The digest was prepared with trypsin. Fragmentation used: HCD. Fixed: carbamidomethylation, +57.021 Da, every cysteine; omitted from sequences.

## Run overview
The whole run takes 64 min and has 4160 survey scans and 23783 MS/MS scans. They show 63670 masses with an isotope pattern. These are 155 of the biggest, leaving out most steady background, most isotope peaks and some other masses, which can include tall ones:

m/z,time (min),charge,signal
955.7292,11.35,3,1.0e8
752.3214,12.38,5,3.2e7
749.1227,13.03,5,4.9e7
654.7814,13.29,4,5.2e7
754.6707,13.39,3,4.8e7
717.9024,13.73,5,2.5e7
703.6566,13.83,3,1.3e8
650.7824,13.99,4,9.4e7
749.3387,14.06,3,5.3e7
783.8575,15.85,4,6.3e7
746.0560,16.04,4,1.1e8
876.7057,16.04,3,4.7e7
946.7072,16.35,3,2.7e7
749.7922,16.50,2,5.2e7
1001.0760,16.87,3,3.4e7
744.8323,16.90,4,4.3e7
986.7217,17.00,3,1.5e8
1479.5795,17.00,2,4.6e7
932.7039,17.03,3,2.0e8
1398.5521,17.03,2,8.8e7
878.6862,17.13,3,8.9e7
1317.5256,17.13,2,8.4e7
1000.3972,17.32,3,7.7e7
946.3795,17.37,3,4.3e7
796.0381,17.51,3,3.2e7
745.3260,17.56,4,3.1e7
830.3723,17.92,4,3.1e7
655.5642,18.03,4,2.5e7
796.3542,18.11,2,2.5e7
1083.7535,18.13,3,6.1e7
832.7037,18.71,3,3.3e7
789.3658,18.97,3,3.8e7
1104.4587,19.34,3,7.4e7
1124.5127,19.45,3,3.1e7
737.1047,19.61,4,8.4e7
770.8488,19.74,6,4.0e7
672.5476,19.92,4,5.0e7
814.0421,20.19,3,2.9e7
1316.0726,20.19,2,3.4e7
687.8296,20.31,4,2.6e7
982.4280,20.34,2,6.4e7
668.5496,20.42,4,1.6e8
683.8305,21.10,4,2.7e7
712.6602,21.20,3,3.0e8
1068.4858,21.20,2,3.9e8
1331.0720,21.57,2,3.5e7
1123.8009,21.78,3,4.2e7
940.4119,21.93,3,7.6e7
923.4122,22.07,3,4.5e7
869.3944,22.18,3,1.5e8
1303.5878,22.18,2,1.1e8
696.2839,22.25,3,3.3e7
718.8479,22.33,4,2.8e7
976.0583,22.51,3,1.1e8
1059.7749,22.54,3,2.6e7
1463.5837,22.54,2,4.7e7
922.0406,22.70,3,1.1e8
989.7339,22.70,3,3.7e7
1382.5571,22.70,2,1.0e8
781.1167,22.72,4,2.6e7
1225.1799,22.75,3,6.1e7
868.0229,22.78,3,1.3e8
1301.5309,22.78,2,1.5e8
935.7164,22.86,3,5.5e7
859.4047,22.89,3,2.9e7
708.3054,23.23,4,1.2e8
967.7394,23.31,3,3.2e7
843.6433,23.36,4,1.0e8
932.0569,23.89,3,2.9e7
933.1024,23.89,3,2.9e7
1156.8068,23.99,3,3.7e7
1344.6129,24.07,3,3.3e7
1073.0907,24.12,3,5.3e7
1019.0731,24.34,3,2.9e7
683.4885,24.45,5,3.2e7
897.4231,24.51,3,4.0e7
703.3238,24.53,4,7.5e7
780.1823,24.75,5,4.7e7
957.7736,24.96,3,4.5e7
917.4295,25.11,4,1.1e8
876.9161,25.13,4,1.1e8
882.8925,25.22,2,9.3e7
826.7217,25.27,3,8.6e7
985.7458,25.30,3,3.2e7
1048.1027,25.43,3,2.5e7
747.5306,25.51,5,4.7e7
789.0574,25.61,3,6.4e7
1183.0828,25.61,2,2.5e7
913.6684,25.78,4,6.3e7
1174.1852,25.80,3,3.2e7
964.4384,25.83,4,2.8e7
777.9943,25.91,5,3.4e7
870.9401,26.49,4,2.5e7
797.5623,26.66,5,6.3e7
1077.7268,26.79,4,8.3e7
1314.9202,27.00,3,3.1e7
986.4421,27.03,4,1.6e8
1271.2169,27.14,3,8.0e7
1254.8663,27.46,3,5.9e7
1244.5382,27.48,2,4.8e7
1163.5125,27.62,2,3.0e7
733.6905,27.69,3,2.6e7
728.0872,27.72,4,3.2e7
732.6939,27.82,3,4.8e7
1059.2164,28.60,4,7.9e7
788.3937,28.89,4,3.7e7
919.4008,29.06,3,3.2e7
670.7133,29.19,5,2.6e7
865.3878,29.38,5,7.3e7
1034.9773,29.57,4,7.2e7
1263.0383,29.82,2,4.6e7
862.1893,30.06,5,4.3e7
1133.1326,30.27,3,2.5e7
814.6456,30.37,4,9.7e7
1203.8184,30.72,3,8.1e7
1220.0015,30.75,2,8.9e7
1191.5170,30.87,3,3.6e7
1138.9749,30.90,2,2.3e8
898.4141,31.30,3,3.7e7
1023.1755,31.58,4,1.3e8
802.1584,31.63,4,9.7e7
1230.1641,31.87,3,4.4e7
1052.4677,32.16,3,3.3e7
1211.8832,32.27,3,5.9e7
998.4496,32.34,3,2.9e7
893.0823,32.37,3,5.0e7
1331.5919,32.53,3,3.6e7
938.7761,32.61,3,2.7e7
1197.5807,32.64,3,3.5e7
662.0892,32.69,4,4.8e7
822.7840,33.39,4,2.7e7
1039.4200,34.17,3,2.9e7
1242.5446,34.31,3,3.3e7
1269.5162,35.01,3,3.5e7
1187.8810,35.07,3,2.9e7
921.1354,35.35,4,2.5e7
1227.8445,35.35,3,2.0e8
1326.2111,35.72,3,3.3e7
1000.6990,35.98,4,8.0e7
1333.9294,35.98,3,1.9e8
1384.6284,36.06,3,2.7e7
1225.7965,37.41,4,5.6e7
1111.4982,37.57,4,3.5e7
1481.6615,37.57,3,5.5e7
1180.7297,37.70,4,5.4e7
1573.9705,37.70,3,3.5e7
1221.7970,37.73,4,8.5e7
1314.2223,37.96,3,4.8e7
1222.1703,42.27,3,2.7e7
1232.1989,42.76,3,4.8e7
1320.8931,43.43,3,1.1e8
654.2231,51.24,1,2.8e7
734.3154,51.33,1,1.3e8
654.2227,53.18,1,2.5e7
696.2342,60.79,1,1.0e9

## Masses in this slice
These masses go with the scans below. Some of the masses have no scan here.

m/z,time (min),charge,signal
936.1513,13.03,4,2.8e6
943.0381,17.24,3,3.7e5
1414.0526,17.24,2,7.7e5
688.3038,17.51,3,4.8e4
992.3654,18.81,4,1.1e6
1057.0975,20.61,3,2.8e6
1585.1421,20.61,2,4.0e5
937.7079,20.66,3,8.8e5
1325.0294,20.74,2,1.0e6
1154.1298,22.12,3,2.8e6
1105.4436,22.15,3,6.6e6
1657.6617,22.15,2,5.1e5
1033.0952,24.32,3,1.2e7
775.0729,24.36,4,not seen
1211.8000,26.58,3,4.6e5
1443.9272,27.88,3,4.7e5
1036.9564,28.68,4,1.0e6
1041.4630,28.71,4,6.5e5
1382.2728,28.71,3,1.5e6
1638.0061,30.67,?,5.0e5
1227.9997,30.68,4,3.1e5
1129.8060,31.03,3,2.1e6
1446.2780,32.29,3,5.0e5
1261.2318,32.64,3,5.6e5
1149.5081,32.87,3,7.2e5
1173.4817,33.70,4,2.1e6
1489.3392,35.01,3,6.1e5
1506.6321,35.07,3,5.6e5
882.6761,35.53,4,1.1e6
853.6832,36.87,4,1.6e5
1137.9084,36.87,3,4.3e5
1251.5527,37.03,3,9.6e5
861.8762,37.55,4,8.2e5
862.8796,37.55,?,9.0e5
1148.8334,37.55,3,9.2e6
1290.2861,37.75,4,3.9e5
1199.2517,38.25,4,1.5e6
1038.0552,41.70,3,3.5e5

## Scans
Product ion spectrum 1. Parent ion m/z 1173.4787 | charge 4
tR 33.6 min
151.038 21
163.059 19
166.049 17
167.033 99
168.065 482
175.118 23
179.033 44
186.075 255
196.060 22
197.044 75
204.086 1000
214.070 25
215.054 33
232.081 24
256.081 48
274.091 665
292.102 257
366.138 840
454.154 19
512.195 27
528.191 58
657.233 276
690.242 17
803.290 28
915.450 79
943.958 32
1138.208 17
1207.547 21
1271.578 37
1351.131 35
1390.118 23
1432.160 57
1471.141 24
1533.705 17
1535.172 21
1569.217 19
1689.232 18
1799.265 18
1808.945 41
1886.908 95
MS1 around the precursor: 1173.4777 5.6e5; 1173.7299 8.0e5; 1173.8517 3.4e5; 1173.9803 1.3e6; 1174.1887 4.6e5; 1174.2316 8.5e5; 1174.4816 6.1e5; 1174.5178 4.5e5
ID: no peptide assigned

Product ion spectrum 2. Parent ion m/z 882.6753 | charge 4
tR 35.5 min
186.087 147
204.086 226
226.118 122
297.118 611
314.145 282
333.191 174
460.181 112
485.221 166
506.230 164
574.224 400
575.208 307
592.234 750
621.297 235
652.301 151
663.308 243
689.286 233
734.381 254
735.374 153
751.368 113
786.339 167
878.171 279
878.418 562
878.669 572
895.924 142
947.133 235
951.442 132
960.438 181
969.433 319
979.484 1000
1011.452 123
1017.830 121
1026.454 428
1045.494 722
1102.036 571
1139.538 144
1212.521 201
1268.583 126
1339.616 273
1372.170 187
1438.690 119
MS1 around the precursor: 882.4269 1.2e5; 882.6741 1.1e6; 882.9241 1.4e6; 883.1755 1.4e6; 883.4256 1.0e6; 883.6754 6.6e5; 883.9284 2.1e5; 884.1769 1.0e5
ID: QGQYDPPPGASNILGLEASGHVAELGPGCQGHWK
Match probability: 99%
Labelled peaks: b2 = 186.09 | PGA internal = 226.12 | b3-NH3 = 297.12 | b3 = 314.15 | y2 = 333.19 | b4-NH3 = 460.18 | y8 2+ = 485.22 | b5-H2O = 574.22 | b5-NH3 = 575.21 | b5 = 592.23 | b6 = 689.29 | b7 = 786.34 | p-H2O 4+ = 878.17 | p-NH3 4+ = 878.42 | p-NH3 4+ 13C = 878.67 | y17 2+ = 895.92 | y28 3+ = 947.13 | y18-H2O 2+ = 951.44 | y18 2+ = 960.44 | y8 = 969.43 | y29 3+ = 979.48 | b10 = 1011.45 | y30 3+ = 1017.83 | y9 = 1026.45 | b21 2+ = 1045.49 | y21 2+ = 1102.04 | y10 = 1139.54 | b12 = 1212.52 | y11 = 1268.58 | y12 = 1339.62 | b14 = 1438.69

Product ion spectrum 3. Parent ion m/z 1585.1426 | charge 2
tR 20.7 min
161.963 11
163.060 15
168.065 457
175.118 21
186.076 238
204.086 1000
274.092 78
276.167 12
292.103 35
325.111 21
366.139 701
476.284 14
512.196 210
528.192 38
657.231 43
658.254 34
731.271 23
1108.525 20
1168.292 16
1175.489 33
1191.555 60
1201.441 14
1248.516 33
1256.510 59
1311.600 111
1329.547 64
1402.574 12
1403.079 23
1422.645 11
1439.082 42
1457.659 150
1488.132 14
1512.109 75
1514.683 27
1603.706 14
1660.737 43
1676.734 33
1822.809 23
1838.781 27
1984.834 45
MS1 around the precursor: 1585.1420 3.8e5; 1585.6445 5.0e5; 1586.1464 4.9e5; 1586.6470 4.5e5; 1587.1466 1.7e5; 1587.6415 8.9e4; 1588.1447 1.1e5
ID: GCMAN[+2059.7349]VTVTR selected as M+1
Match probability: 90%
Labelled peaks: oxonium HexNAc-2H2O = 168.07 | y1 = 175.12 | oxonium HexNAc-H2O = 186.08 | oxonium HexNAc = 204.09 | oxonium NeuAc-H2O = 274.09 | y2 = 276.17 | oxonium NeuAc = 292.10 | oxonium HexHexNAc = 366.14 | y4 = 476.28 | oxonium HexHexNAcFuc = 512.20 | oxonium Hex2HexNAc = 528.19 | oxonium HexHexNAcNeuAc = 657.23 | Y0 = 1108.53 | Y1 = 1311.60 | Y1+Fuc = 1457.66 | Y2 = 1514.68 | Y2+Fuc = 1660.74 | Y3 = 1676.73 | Y4 = 1838.78

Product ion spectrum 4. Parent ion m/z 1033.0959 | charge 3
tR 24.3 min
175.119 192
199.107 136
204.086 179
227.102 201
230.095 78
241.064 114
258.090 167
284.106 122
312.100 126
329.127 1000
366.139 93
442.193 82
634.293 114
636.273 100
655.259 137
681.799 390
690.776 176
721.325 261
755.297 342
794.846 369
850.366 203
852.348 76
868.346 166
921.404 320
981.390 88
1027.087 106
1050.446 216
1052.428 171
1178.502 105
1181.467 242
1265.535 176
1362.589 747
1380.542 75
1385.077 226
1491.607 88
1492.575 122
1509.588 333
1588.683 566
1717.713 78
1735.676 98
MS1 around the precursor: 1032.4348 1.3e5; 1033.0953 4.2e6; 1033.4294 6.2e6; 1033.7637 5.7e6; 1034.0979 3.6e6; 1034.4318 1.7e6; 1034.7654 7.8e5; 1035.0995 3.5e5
ID: CPAPGDTQHSEEAEPEPSQEAESGSWER
Match probability: 99%
Labelled peaks: y1 = 175.12 | EP-CO internal = 199.11 | EP internal = 227.10 | a2 = 230.10 | b2 = 258.09 | b3 = 329.13 | EPSQ internal = 442.19 | y5 = 634.29 | PGDTQH internal = 636.27 | b12 2+ = 655.26 | y12 2+ = 681.80 | b13 2+ = 690.78 | y6 = 721.33 | b14 2+ = 755.30 | y14 2+ = 794.85 | y7 = 850.37 | b16 2+ = 868.35 | y8 = 921.40 | p-H2O 3+ = 1027.09 | y9 = 1050.45 | y10 = 1178.50 | y11 = 1265.54 | y12 = 1362.59 | b13 = 1380.54 | y25 2+ = 1385.08 | b14 = 1509.59 | y14 = 1588.68 | y15 = 1717.71 | b16 = 1735.68

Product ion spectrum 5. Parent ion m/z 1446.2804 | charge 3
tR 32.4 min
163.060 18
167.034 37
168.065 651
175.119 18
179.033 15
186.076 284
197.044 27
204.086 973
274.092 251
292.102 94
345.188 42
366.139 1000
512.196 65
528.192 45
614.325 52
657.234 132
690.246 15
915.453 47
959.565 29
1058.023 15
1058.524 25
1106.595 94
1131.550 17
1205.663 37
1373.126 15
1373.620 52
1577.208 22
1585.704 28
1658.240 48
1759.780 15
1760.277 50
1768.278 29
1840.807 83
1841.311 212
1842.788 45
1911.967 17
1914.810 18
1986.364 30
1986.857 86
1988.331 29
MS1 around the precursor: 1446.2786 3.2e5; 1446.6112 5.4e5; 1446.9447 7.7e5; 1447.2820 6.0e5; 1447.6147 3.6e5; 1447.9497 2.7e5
ID: unidentified

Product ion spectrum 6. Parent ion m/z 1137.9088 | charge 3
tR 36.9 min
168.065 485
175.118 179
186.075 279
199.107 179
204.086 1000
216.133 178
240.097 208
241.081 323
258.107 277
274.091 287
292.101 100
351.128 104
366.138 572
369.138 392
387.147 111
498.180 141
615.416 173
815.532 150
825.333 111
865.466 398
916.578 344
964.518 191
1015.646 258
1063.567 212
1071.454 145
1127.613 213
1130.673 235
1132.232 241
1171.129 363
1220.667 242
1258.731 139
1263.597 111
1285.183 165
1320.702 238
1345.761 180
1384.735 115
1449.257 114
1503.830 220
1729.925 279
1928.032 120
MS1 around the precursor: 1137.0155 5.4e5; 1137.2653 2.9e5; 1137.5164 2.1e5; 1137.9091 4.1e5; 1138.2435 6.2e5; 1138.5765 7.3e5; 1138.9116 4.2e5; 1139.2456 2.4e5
ID: EEQEQQAEVSKPTPTPEGTSQDVTTVTLLLR
Match probability: 98%
Labelled peaks: y1 = 175.12 | PT internal = 199.11 | SK internal = 216.13 | EQ-H2O internal = 240.10 | b2-H2O = 241.08 | EQ internal = 258.11 | b3-H2O = 369.14 | b3 = 387.15 | b4-H2O = 498.18 | y5 = 615.42 | y7 = 815.53 | b7-H2O = 825.33 | y16 2+ = 865.47 | y8 = 916.58 | y18 2+ = 964.52 | y9 = 1015.65 | y20 2+ = 1063.57 | b9 = 1071.45 | y21 2+ = 1127.61 | y10 = 1130.67 | p-NH3 3+ = 1132.23 | y22 2+ = 1171.13 | y23 2+ = 1220.67 | y11 = 1258.73 | y24 2+ = 1285.18 | y25 2+ = 1320.70 | y12 = 1345.76 | y26 2+ = 1384.74 | y14 = 1503.83 | y16 = 1729.93 | y18 = 1928.03

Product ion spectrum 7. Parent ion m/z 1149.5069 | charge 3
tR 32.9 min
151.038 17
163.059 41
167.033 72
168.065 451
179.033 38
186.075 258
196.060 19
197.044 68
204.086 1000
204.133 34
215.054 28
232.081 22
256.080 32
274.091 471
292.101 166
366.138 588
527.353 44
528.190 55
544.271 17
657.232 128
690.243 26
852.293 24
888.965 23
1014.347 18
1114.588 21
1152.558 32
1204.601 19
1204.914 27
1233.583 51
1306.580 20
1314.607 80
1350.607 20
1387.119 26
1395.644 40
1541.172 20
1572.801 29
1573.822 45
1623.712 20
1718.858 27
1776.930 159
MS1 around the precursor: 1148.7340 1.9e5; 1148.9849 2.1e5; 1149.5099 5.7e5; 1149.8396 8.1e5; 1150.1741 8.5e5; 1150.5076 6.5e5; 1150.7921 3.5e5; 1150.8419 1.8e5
ID: unidentified

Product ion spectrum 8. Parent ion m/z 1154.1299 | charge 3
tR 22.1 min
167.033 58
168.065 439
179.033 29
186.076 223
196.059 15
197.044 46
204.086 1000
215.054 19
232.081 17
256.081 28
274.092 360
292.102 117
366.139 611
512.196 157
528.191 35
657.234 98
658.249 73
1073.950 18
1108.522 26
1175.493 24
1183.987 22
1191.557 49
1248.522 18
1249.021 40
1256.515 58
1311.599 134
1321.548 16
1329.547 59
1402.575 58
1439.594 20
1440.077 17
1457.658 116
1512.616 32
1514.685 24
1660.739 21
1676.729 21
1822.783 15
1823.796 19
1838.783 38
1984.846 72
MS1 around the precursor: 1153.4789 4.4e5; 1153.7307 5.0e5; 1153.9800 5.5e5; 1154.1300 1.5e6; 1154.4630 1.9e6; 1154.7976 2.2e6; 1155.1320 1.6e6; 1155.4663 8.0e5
ID: not identified

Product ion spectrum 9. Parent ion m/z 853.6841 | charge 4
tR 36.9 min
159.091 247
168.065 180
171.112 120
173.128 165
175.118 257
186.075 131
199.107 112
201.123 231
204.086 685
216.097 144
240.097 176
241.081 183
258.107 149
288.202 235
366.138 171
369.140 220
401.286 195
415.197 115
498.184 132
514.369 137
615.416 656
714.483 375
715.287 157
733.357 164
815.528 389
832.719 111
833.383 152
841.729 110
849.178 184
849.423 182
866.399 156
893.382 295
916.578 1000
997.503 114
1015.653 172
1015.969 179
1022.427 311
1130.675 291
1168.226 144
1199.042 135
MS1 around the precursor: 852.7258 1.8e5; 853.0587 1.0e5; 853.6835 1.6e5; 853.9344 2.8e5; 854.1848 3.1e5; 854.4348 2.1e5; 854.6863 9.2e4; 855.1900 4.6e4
The same neutral mass as scan 6, at another charge and at about the same time. The peaks in common include scan 6's y1, y5, y7, y8, y9 and y10.
ID: EEQEQQAEVSKPTPTPEGTSQDVTTVTLLLR
Match probability: 90%
Labelled peaks: PT-CO internal = 171.11 | VT-CO internal = 173.13 | y1 = 175.12 | PT internal = 199.11 | VT internal = 201.12 | SQ internal = 216.10 | EQ-H2O internal = 240.10 | b2-H2O = 241.08 | EQ internal = 258.11 | y2 = 288.20 | b3-H2O = 369.14 | y3 = 401.29 | b4-H2O = 498.18 | y4 = 514.37 | y5 = 615.42 | y6 = 714.48 | y7 = 815.53 | b15-NH3 2+ = 833.38 | p-H2O 4+ = 849.18 | p-NH3 4+ = 849.42 | y8 = 916.58 | y9 = 1015.65 | y10 = 1130.68 | b22 2+ = 1199.04

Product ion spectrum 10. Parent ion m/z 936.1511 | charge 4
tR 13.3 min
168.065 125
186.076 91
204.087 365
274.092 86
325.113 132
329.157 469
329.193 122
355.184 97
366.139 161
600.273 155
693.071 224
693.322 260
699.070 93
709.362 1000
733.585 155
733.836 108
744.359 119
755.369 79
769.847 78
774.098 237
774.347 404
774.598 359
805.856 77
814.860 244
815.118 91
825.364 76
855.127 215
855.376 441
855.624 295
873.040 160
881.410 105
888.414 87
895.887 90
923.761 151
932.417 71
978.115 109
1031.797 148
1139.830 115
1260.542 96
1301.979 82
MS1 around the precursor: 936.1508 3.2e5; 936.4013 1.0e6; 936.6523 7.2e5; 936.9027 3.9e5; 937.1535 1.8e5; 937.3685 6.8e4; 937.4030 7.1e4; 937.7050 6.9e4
ID: no peptide assigned

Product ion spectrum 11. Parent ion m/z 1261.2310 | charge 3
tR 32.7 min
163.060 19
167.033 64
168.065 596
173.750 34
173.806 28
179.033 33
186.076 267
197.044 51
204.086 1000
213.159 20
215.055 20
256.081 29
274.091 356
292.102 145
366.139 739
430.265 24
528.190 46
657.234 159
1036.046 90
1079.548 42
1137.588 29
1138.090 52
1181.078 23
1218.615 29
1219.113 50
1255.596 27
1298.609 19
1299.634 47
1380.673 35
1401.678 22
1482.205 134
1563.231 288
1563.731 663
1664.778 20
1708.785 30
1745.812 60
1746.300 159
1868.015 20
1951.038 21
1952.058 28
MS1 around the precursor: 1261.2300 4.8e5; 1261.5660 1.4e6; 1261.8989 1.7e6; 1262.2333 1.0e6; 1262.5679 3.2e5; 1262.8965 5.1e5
ID: unidentified

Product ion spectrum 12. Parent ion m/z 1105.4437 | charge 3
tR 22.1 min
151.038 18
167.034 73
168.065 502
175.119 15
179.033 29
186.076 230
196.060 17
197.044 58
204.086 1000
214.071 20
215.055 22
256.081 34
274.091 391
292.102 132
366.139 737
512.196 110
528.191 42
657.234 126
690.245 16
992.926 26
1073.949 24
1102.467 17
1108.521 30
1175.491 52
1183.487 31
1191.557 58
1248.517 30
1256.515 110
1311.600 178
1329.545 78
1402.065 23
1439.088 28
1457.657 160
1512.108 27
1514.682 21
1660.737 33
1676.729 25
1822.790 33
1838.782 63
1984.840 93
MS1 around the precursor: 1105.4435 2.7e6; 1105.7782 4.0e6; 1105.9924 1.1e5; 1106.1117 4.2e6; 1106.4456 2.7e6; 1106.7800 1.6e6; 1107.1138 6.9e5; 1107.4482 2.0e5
ID: unknown

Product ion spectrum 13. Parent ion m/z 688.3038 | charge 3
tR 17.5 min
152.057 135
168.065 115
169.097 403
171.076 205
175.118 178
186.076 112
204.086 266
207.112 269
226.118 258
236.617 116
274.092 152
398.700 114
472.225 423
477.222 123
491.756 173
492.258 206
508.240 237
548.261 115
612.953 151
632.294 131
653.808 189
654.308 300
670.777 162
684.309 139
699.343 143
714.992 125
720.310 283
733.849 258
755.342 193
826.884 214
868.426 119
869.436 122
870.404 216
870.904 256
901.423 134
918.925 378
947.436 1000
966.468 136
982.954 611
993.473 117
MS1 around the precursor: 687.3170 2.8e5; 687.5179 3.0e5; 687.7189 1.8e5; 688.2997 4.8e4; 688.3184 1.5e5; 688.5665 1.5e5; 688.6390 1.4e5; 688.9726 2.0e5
ID: GSYGSTAHASEPGGQQAAACR
Match probability: 60%
Labelled peaks: y1 = 175.12 | y4 = 477.22 | y10 2+ = 508.24 | y5 = 548.26

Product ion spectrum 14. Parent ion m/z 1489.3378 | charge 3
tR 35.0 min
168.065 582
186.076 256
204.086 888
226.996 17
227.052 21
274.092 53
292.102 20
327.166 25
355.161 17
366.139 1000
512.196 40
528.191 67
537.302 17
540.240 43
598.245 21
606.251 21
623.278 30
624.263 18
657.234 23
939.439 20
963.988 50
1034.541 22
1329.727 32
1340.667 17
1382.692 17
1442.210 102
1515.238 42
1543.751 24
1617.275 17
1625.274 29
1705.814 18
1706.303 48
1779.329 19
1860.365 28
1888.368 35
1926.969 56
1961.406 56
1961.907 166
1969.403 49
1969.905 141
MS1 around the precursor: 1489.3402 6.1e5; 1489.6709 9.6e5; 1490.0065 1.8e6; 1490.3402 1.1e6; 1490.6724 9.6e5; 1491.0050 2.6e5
ID: unknown

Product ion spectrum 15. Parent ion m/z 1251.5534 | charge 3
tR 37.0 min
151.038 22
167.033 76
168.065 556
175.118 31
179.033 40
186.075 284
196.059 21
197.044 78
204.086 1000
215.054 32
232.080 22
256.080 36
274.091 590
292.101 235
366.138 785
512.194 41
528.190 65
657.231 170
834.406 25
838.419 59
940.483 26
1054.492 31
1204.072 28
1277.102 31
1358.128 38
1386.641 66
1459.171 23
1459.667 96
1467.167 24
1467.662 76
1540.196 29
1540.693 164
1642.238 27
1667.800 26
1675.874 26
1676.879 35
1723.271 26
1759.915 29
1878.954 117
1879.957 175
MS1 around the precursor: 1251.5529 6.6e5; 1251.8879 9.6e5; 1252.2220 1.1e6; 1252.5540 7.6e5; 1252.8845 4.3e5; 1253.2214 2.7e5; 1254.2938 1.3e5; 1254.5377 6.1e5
ID: VLPVNVTDYCQLVR carrying about 2077 Da of N-glycan of unsettled composition
Match probability: 90%
Labelled peaks: oxonium HexNAc-2H2O = 168.07 | y1 = 175.12 | oxonium HexNAc-H2O = 186.08 | oxonium HexNAc = 204.09 | oxonium HexHexNAc = 366.14 | oxonium HexHexNAcFuc = 512.19 | oxonium Hex2HexNAc = 528.19 | y6 = 838.42 | y8 = 1054.49 | Y0 = 1675.87 | Y0 13C = 1676.88 | Y1 = 1878.95 | Y1 13C = 1879.96

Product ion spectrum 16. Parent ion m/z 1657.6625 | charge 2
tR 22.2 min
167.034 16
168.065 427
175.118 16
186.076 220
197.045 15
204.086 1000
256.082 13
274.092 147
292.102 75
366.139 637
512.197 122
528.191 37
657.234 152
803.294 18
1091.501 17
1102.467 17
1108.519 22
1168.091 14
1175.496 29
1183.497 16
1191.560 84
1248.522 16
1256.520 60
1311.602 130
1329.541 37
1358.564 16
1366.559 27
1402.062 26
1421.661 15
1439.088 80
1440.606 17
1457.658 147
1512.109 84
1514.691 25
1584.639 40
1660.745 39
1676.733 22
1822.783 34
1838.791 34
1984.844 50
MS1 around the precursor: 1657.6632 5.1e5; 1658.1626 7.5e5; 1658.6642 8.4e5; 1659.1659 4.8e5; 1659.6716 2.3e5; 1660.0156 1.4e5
ID: none found

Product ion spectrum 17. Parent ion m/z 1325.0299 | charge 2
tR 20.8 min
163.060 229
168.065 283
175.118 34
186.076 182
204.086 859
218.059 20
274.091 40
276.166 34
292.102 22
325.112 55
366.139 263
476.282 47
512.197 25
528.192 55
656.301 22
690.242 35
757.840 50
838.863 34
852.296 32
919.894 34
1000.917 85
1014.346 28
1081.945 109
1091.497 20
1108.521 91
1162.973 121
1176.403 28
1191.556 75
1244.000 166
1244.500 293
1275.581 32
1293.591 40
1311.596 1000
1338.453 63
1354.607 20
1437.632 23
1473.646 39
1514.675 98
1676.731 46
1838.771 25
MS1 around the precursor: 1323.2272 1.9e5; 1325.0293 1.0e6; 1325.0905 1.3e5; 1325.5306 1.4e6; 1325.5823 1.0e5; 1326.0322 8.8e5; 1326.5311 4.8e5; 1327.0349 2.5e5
ID: GCMANVTVTR with an N-glycan of about 1541 Da, composition not settled
Match probability: 90%
Labelled peaks: oxonium HexNAc-2H2O = 168.07 | y1 = 175.12 | oxonium HexNAc-H2O = 186.08 | oxonium HexNAc = 204.09 | b2 = 218.06 | y2 = 276.17 | oxonium HexHexNAc = 366.14 | y4 = 476.28 | oxonium Hex2HexNAc = 528.19 | Y1 2+ = 656.30 | Y2 2+ = 757.84 | Y3 2+ = 838.86 | Y4 2+ = 919.89 | Y5 2+ = 1000.92 | Y0 = 1108.52 | Y1 = 1311.60 | Y2 = 1514.68 | Y3 = 1676.73 | Y4 = 1838.77

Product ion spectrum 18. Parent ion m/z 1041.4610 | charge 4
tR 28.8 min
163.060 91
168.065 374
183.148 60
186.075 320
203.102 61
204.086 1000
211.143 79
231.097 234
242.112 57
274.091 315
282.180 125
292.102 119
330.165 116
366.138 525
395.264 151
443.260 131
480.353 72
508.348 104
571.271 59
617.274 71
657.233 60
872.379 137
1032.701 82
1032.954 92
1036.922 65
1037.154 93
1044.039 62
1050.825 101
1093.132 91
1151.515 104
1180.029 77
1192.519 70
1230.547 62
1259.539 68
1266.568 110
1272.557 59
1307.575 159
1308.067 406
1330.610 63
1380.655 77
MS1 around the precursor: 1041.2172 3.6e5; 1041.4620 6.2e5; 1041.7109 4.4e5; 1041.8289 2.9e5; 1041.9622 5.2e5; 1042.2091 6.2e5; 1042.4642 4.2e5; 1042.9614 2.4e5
ID: TEVP[+15.9949]GSPAGTEGNCQEATGPSTVDTQNEPLDMKEPDEEK selected as M+2
Match probability: 30%
Competing matches: TEVPGSP[+15.9949]AGTEGNCQEATGPSTVDTQNEPLDMKEPDEEK selected as M+2, probability 25%
Labelled peaks for the leading candidate: y3 2+ = 203.10 | b2 = 231.10 | b3 = 330.17 | y5 = 617.27 | y20 2+ = 1151.52 | y21 2+ = 1180.03 | y22 2+ = 1230.55 | y11 = 1330.61

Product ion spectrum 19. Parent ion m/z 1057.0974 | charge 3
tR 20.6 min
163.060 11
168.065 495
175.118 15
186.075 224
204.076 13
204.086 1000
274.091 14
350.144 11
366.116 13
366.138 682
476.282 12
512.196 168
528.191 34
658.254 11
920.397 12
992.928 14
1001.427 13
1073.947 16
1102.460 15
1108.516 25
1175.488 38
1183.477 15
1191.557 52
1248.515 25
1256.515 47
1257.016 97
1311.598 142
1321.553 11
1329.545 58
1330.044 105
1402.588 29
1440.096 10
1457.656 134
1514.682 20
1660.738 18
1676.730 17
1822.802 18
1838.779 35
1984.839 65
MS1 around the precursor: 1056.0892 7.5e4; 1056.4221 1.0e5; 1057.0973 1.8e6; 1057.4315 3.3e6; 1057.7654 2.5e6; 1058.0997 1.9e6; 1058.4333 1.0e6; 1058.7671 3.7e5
ID: GCMANVTVTR with an N-glycan of about 2061 Da, composition not settled
Match probability: 90%
Labelled peaks: oxonium HexNAc-2H2O = 168.07 | y1 = 175.12 | oxonium HexNAc-H2O = 186.08 | oxonium HexNAc = 204.09 | oxonium HexHexNAc = 366.14 | y4 = 476.28 | oxonium HexHexNAcFuc = 512.20 | oxonium Hex2HexNAc = 528.19 | Y0 = 1108.52 | Y1 = 1311.60 | Y1+Fuc = 1457.66 | Y2 = 1514.68 | Y2+Fuc = 1660.74 | Y3 = 1676.73 | Y4 = 1838.78

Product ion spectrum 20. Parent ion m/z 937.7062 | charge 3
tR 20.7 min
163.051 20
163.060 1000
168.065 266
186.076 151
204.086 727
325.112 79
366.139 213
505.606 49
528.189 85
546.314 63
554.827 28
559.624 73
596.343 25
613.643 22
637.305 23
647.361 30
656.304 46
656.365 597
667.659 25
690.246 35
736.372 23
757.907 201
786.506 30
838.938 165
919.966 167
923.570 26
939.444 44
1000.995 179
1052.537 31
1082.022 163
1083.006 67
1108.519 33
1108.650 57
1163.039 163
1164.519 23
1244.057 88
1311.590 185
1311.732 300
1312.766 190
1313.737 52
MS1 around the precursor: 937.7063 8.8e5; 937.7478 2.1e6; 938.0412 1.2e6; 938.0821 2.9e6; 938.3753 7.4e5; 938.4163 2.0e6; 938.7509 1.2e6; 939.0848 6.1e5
ID: unknown

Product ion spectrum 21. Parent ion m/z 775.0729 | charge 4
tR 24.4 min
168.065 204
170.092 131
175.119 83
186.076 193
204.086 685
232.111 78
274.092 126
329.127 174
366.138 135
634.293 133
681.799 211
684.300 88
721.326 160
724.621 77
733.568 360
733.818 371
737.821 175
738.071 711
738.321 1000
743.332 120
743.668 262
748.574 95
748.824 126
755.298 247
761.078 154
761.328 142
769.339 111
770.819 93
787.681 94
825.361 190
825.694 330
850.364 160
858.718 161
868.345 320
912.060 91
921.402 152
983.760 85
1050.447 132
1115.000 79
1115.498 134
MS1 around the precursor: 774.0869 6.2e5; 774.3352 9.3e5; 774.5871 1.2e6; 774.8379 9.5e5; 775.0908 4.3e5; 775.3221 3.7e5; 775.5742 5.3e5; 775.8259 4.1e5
The same neutral mass as scan 4, in a different charge state and at about the same time. The peaks in common include that scan's b16 2+, y1, y5, y6, y7, y8, y9 and y12 2+.
ID: CPAPGDTQHSEEAEPEPSQEAESGSWER
Match probability: 90%
Labelled peaks: y1 = 175.12 | b3 = 329.13 | y5 = 634.29 | y12 2+ = 681.80 | y6 = 721.33 | b14 2+ = 755.30 | p-NH3 4+ = 770.82 | y7 = 850.36 | b16 2+ = 868.35 | y8 = 921.40 | y9 = 1050.45

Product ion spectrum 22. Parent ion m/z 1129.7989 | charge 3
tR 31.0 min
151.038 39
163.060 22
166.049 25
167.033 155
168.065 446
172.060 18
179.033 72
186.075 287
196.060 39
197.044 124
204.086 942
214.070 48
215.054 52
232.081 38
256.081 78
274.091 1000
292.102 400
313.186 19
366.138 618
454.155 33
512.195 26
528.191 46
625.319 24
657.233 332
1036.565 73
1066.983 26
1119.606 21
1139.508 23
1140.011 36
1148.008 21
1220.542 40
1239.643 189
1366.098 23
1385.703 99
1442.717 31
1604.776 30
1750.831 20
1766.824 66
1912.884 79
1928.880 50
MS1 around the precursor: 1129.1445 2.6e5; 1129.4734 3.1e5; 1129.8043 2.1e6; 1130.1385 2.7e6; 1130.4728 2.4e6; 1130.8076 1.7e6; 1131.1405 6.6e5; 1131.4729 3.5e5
ID: VVN[+2350.8304]VSDLYK
Match probability: 90%
Labelled peaks: oxonium HexNAc-2H2O = 168.07 | oxonium HexNAc-H2O = 186.08 | oxonium HexNAc = 204.09 | oxonium NeuAc-H2O = 274.09 | oxonium NeuAc = 292.10 | b3 = 313.19 | oxonium HexHexNAc = 366.14 | oxonium HexHexNAcFuc = 512.20 | oxonium Hex2HexNAc = 528.19 | y5 = 625.32 | oxonium HexHexNAcNeuAc = 657.23 | Y0 = 1036.57 | Y1 = 1239.64 | Y1+Fuc = 1385.70 | Y2 = 1442.72 | Y3 = 1604.78 | Y4 = 1766.82 | Y5 = 1928.88

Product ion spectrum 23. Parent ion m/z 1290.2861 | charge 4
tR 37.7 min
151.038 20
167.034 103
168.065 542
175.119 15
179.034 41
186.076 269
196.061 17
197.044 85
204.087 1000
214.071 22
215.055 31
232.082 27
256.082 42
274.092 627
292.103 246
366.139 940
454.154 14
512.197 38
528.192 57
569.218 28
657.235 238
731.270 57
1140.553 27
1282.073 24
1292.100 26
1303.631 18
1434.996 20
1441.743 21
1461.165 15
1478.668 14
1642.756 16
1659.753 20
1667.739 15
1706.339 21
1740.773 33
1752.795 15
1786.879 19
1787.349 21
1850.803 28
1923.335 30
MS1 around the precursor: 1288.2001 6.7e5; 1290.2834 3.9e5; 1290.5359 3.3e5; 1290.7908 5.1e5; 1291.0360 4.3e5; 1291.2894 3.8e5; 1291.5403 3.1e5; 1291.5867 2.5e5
ID: unknown

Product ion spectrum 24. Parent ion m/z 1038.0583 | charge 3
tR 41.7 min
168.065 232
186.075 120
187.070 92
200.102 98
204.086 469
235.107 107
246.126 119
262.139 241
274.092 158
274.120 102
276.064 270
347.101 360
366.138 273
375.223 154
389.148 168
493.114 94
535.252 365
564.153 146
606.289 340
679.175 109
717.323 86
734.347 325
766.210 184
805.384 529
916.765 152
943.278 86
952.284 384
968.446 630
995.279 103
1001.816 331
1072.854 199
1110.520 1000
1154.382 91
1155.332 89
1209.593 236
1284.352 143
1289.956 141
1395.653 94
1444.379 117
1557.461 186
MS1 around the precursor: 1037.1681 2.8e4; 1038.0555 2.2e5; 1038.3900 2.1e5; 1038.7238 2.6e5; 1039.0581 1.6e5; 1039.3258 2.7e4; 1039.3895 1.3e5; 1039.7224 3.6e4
ID: DACGCDSGGDCECLCDAVAAYAQACLDK
Match probability: 99%
Labelled peaks: b2 = 187.07 | AQ internal = 200.10 | AY internal = 235.11 | CL-CO internal = 246.13 | y2 = 262.14 | CL internal = 274.12 | CD internal = 276.06 | b3 = 347.10 | y3 = 375.22 | LCD internal = 389.15 | CGCD internal = 493.11 | y4 = 535.25 | b5 = 564.15 | y5 = 606.29 | b6 = 679.18 | y6-NH3 = 717.32 | y6 = 734.35 | b7 = 766.21 | y7 = 805.38 | y8 = 968.45 | b10 = 995.28 | y10 = 1110.52 | y11 = 1209.59 | b12 = 1284.35 | y13 = 1395.65 | b13 = 1444.38 | b14 = 1557.46

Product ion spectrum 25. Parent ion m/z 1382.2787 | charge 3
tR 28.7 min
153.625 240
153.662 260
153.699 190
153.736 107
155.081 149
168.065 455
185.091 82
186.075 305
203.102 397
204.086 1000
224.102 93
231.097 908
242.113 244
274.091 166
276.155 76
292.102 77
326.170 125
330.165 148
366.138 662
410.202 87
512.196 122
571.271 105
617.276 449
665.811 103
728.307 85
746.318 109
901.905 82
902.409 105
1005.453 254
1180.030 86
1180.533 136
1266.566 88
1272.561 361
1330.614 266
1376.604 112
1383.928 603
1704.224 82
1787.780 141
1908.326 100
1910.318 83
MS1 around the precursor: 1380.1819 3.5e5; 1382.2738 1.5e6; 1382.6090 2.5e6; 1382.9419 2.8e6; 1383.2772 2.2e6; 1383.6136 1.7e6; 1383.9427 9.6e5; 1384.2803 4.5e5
ID: TEVPGSPAGTEGNCQEATGPSTVDTQNEPLDMKEPDEEK
Match probability: 90%
Labelled peaks: y3 2+ = 203.10 | PGS-H2O internal = 224.10 | b2 = 231.10 | PGS internal = 242.11 | y2 = 276.16 | EVP internal = 326.17 | b3 = 330.17 | PGSPA internal = 410.20 | b6 = 571.27 | y5 = 617.28 | y11 2+ = 665.81 | y6-H2O = 728.31 | y6 = 746.32 | y15 2+ = 901.91 | y15 2+ 13C = 902.41 | y8 = 1005.45 | y21 2+ = 1180.03 | y21 2+ 13C = 1180.53 | y11 = 1330.61 | p-NH3 3+ = 1376.60 | y33 2+ = 1787.78 | y36 2+ = 1908.33

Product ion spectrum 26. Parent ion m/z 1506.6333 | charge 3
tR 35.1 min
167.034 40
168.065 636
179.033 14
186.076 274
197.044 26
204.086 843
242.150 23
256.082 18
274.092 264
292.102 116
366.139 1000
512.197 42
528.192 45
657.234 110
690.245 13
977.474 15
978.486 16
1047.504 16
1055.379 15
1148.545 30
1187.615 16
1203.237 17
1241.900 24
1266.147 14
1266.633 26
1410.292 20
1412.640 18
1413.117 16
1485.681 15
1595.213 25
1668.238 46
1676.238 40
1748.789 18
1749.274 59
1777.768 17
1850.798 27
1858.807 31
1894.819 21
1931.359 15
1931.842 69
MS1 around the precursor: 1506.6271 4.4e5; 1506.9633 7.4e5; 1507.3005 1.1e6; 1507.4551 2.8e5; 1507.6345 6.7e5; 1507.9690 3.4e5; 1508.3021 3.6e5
ID: not identified

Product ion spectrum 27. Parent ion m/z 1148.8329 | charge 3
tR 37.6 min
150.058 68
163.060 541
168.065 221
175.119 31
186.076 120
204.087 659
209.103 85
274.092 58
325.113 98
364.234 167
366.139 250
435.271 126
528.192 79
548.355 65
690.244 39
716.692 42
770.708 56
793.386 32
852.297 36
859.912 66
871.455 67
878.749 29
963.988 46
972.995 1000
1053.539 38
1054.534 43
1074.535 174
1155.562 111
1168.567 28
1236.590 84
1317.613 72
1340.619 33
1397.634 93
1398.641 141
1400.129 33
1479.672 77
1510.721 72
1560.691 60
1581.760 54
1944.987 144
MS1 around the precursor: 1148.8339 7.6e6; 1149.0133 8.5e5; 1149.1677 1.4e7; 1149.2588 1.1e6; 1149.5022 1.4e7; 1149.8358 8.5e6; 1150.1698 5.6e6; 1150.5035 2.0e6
ID: LLHALGGDDFLGMLNR with an N-glycan of about 1703 Da, composition not settled
Match probability: 90%
Labelled peaks: oxonium HexNAc-2H2O = 168.07 | y1 = 175.12 | oxonium HexNAc-H2O = 186.08 | oxonium HexNAc = 204.09 | HA internal = 209.10 | b3 = 364.23 | oxonium HexHexNAc = 366.14 | b4 = 435.27 | oxonium Hex2HexNAc = 528.19 | b5 = 548.36 | Y2 3+ = 716.69 | Y3 3+ = 770.71 | Y0 2+ = 871.46 | Y5 3+ = 878.75 | Y1 2+ = 973.00 | Y2 2+ = 1074.54 | Y3 2+ = 1155.56 | Y4 2+ = 1236.59 | Y5 2+ = 1317.61 | Y1 = 1944.99

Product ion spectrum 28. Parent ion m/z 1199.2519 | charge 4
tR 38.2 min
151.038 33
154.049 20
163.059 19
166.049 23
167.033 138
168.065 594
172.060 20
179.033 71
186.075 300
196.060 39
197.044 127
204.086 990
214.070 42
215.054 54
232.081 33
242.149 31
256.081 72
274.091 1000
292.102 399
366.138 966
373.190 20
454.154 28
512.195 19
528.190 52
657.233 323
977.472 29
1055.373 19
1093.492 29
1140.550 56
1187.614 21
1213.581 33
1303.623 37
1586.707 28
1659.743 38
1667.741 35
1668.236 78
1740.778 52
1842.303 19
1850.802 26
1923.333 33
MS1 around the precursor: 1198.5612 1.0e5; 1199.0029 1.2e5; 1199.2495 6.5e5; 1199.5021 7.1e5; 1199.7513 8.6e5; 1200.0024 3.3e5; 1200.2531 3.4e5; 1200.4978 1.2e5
ID: IQMLSFAGEPLPQN[+2715.9626]SSMAR selected as M+1
Match probability: 90%
Labelled peaks: oxonium HexNAc-2H2O = 168.07 | oxonium HexNAc-H2O = 186.08 | oxonium HexNAc = 204.09 | b2 = 242.15 | oxonium NeuAc-H2O = 274.09 | oxonium NeuAc = 292.10 | oxonium HexHexNAc = 366.14 | b3 = 373.19 | oxonium HexHexNAcFuc = 512.20 | oxonium Hex2HexNAc = 528.19 | oxonium HexHexNAcNeuAc = 657.23 | b9 = 977.47 | Y1 2+ = 1140.55 | b11 = 1187.61 | Y1+Fuc 2+ = 1213.58

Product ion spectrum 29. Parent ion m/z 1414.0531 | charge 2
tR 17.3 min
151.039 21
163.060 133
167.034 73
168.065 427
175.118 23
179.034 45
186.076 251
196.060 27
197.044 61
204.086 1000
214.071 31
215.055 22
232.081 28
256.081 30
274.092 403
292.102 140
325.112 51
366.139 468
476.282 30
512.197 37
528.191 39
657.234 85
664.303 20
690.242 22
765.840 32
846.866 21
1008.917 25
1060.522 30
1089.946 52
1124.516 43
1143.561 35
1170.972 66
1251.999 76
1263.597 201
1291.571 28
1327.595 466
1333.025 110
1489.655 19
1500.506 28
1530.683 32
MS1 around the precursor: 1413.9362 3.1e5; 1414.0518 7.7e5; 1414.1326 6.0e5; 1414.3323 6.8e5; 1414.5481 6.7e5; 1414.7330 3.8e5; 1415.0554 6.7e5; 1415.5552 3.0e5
ID: GCM[+15.9949]ANVTVTR with an N-glycan of about 1703 Da, composition not settled
Match probability: 90%
Labelled peaks: oxonium HexNAc-2H2O = 168.07 | y1 = 175.12 | oxonium HexNAc-H2O = 186.08 | oxonium HexNAc = 204.09 | oxonium HexHexNAc = 366.14 | y4 = 476.28 | oxonium Hex2HexNAc = 528.19 | Y1 2+ = 664.30 | Y2 2+ = 765.84 | Y3 2+ = 846.87 | Y5 2+ = 1008.92 | Y0 = 1124.52 | Y1 = 1327.60 | Y2 = 1530.68

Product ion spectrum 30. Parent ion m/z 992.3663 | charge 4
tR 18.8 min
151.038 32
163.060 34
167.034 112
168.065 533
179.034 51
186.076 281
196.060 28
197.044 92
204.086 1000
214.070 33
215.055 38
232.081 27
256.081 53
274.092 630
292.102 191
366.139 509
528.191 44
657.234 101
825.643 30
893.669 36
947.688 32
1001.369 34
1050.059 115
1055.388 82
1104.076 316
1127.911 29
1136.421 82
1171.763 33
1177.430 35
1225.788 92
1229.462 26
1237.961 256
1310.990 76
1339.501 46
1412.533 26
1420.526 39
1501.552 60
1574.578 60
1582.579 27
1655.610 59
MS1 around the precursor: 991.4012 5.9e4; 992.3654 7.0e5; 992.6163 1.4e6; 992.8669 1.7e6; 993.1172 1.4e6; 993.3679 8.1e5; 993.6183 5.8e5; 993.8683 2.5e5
ID: unknown

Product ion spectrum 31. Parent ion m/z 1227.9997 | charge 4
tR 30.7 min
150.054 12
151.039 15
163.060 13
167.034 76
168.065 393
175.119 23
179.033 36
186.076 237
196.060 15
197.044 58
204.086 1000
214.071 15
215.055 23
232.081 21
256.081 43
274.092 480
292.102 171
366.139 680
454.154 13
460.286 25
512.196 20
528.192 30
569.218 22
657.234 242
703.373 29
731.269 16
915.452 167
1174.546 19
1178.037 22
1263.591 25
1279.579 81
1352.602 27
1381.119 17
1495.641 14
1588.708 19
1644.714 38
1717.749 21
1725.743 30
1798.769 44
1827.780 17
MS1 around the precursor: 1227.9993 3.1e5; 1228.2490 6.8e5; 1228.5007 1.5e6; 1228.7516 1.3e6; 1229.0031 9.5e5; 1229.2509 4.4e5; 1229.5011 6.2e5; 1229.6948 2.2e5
ID: GLTFQQN[+2553.9097]ASSM[+15.9949]CVPDQDTAIR
Match probability: 90%
Labelled peaks: oxonium HexNAc-2H2O = 168.07 | y1 = 175.12 | oxonium HexNAc-H2O = 186.08 | oxonium HexNAc = 204.09 | oxonium NeuAc-H2O = 274.09 | oxonium NeuAc = 292.10 | oxonium HexHexNAc = 366.14 | y4 = 460.29 | oxonium HexHexNAcFuc = 512.20 | oxonium Hex2HexNAc = 528.19 | oxonium HexHexNAcNeuAc = 657.23 | y6 = 703.37 | y8 = 915.45 | y10 = 1174.55 | Y0 2+ = 1178.04 | Y1 2+ = 1279.58 | Y1+Fuc 2+ = 1352.60 | Y2 2+ = 1381.12 | y13 = 1495.64 | b15-CH4SO = 1588.71

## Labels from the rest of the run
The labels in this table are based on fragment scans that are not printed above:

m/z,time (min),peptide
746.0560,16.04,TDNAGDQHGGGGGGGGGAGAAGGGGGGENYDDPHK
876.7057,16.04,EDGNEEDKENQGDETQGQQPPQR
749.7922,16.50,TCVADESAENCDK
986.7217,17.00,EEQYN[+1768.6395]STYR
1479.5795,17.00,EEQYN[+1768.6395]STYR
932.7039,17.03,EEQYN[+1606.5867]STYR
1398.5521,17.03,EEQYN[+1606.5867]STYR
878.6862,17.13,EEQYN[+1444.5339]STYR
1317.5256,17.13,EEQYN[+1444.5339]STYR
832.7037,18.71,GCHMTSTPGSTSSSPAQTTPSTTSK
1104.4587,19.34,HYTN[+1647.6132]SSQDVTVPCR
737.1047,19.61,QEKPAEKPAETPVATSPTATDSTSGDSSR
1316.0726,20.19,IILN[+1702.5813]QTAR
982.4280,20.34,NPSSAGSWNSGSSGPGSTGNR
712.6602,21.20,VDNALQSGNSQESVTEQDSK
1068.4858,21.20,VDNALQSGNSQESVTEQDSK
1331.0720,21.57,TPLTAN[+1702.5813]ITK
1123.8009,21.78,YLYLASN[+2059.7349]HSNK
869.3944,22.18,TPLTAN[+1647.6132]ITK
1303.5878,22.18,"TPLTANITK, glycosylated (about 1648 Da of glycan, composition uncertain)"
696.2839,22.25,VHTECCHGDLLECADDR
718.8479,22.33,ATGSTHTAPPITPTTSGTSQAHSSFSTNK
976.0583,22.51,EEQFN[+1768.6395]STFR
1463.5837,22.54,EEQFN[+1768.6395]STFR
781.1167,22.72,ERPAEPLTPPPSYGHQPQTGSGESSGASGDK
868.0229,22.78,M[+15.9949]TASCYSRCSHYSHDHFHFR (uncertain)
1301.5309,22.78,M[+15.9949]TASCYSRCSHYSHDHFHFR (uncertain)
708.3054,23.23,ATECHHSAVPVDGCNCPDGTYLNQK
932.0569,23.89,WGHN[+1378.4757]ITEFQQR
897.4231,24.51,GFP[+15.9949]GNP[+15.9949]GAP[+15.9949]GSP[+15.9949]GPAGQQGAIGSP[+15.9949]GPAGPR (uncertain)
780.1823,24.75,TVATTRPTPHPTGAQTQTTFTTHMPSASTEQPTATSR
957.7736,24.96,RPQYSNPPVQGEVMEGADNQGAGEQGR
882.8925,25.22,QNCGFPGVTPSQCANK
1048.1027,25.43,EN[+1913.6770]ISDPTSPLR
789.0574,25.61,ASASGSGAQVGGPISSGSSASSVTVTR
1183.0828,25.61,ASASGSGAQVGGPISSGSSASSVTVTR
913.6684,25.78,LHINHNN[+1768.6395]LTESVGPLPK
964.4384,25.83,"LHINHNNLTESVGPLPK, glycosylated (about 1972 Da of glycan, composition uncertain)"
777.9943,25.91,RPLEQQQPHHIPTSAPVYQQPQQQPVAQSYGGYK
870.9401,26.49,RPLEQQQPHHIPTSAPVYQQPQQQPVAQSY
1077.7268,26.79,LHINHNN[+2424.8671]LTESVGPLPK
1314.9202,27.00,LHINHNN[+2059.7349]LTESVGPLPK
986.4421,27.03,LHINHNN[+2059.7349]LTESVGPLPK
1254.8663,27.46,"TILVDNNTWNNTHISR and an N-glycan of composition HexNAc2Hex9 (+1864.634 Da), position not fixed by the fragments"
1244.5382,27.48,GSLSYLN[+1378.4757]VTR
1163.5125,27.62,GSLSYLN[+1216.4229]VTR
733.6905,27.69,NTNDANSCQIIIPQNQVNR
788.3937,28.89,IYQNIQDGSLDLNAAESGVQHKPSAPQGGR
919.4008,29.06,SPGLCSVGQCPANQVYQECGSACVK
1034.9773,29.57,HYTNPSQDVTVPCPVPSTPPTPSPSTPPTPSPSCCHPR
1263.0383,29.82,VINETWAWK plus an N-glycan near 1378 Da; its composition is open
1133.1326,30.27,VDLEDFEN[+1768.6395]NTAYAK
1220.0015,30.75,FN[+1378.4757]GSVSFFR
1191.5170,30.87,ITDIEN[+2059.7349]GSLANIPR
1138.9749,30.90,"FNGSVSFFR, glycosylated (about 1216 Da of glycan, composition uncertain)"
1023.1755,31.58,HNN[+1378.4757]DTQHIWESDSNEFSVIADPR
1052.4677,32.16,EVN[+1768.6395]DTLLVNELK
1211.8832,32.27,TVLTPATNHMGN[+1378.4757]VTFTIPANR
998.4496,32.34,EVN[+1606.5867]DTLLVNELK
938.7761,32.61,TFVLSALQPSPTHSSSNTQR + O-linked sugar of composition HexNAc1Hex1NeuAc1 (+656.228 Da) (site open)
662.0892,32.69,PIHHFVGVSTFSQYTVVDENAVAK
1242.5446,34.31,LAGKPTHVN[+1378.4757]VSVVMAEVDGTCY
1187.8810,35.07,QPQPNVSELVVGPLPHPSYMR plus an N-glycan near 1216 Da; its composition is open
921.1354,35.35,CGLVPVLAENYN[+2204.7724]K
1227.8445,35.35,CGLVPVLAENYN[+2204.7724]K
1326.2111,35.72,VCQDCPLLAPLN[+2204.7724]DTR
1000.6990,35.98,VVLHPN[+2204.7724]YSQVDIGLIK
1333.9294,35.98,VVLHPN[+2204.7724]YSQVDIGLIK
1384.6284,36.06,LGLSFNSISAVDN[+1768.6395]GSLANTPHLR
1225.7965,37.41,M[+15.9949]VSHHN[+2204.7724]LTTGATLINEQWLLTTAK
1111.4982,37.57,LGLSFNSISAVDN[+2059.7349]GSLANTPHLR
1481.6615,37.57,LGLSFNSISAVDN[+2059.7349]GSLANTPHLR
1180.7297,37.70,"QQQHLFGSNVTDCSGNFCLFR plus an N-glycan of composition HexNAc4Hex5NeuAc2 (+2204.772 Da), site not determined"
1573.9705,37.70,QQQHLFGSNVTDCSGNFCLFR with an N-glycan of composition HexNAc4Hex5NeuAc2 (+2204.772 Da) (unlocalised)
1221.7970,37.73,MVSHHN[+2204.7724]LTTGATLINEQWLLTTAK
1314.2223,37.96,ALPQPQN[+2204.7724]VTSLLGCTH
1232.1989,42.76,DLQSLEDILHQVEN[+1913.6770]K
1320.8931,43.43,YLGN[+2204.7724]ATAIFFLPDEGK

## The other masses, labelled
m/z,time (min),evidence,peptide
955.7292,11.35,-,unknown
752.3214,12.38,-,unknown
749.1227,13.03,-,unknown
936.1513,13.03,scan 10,unknown
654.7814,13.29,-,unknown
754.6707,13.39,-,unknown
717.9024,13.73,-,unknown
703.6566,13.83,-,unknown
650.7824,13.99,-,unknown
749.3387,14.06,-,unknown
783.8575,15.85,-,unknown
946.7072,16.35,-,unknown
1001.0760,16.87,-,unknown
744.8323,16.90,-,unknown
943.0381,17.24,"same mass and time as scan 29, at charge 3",GCM[+15.9949]ANVTVTR plus an N-glycan near 1703 Da; its composition is open
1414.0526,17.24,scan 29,"GCM[+15.9949]ANVTVTR with an N-glycan of about 1703 Da, composition not settled"
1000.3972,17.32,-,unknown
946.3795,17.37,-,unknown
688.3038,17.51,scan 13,GSYGSTAHASEPGGQQAAACR (uncertain)
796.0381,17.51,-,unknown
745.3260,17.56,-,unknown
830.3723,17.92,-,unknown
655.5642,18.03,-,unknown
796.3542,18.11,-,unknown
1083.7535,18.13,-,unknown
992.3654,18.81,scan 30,unknown
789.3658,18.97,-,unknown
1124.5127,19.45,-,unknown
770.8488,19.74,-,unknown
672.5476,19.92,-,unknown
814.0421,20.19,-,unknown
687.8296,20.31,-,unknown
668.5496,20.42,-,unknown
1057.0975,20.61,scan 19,"GCMANVTVTR, glycosylated (about 2061 Da of glycan, composition uncertain)"
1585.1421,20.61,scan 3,GCMAN[+2059.7349]VTVTR selected as M+1
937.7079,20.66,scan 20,unknown
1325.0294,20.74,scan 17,"GCMANVTVTR with an N-glycan of about 1541 Da, composition not settled"
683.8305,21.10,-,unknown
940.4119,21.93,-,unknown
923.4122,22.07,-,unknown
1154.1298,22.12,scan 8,unknown
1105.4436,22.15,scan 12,unknown
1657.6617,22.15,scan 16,unknown
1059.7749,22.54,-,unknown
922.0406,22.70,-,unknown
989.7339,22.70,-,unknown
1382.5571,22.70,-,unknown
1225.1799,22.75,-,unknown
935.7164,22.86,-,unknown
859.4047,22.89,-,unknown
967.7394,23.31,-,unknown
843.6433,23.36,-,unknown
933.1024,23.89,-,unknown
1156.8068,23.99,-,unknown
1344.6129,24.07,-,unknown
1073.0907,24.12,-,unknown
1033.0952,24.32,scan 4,CPAPGDTQHSEEAEPEPSQEAESGSWER
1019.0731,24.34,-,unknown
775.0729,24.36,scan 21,CPAPGDTQHSEEAEPEPSQEAESGSWER
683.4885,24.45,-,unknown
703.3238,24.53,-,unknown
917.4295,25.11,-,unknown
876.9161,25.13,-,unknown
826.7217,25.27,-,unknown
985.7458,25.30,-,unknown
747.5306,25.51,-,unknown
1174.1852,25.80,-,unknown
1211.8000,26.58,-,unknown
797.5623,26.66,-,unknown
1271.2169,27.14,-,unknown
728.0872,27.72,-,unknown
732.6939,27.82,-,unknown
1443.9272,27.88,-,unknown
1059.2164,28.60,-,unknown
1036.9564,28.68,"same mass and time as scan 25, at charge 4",TEVPGSPAGTEGNCQEATGPSTVDTQNEPLDMKEPDEEK
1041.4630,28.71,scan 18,TEVP[+15.9949]GSPAGTEGNCQEATGPSTVDTQNEPLDMKEPDEEK selected as M+2 (only a guess)
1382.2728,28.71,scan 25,TEVPGSPAGTEGNCQEATGPSTVDTQNEPLDMKEPDEEK
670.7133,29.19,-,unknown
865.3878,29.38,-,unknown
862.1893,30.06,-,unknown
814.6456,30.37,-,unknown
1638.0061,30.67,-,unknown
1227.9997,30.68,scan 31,GLTFQQN[+2553.9097]ASSM[+15.9949]CVPDQDTAIR
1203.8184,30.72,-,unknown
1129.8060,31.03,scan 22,VVN[+2350.8304]VSDLYK
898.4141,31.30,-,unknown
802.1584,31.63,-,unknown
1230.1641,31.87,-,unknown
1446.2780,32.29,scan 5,unknown
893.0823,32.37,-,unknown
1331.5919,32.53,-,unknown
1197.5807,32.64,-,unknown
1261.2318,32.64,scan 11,unknown
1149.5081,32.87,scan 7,unknown
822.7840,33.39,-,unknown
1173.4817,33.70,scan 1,unknown
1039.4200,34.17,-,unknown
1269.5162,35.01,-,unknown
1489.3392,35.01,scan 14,unknown
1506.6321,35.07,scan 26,unknown
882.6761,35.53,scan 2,QGQYDPPPGASNILGLEASGHVAELGPGCQGHWK
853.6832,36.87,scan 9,EEQEQQAEVSKPTPTPEGTSQDVTTVTLLLR
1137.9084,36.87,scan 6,EEQEQQAEVSKPTPTPEGTSQDVTTVTLLLR
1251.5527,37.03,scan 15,VLPVNVTDYCQLVR plus an N-glycan near 2077 Da; its composition is open
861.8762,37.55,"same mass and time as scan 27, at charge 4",LLHALGGDDFLGMLNR carrying about 1703 Da of N-glycan of unsettled composition
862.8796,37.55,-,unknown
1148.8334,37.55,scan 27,LLHALGGDDFLGMLNR plus an N-glycan near 1703 Da; its composition is open
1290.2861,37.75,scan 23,unknown
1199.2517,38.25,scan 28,IQMLSFAGEPLPQN[+2715.9626]SSMAR selected as M+1
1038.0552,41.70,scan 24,DACGCDSGGDCECLCDAVAAYAQACLDK
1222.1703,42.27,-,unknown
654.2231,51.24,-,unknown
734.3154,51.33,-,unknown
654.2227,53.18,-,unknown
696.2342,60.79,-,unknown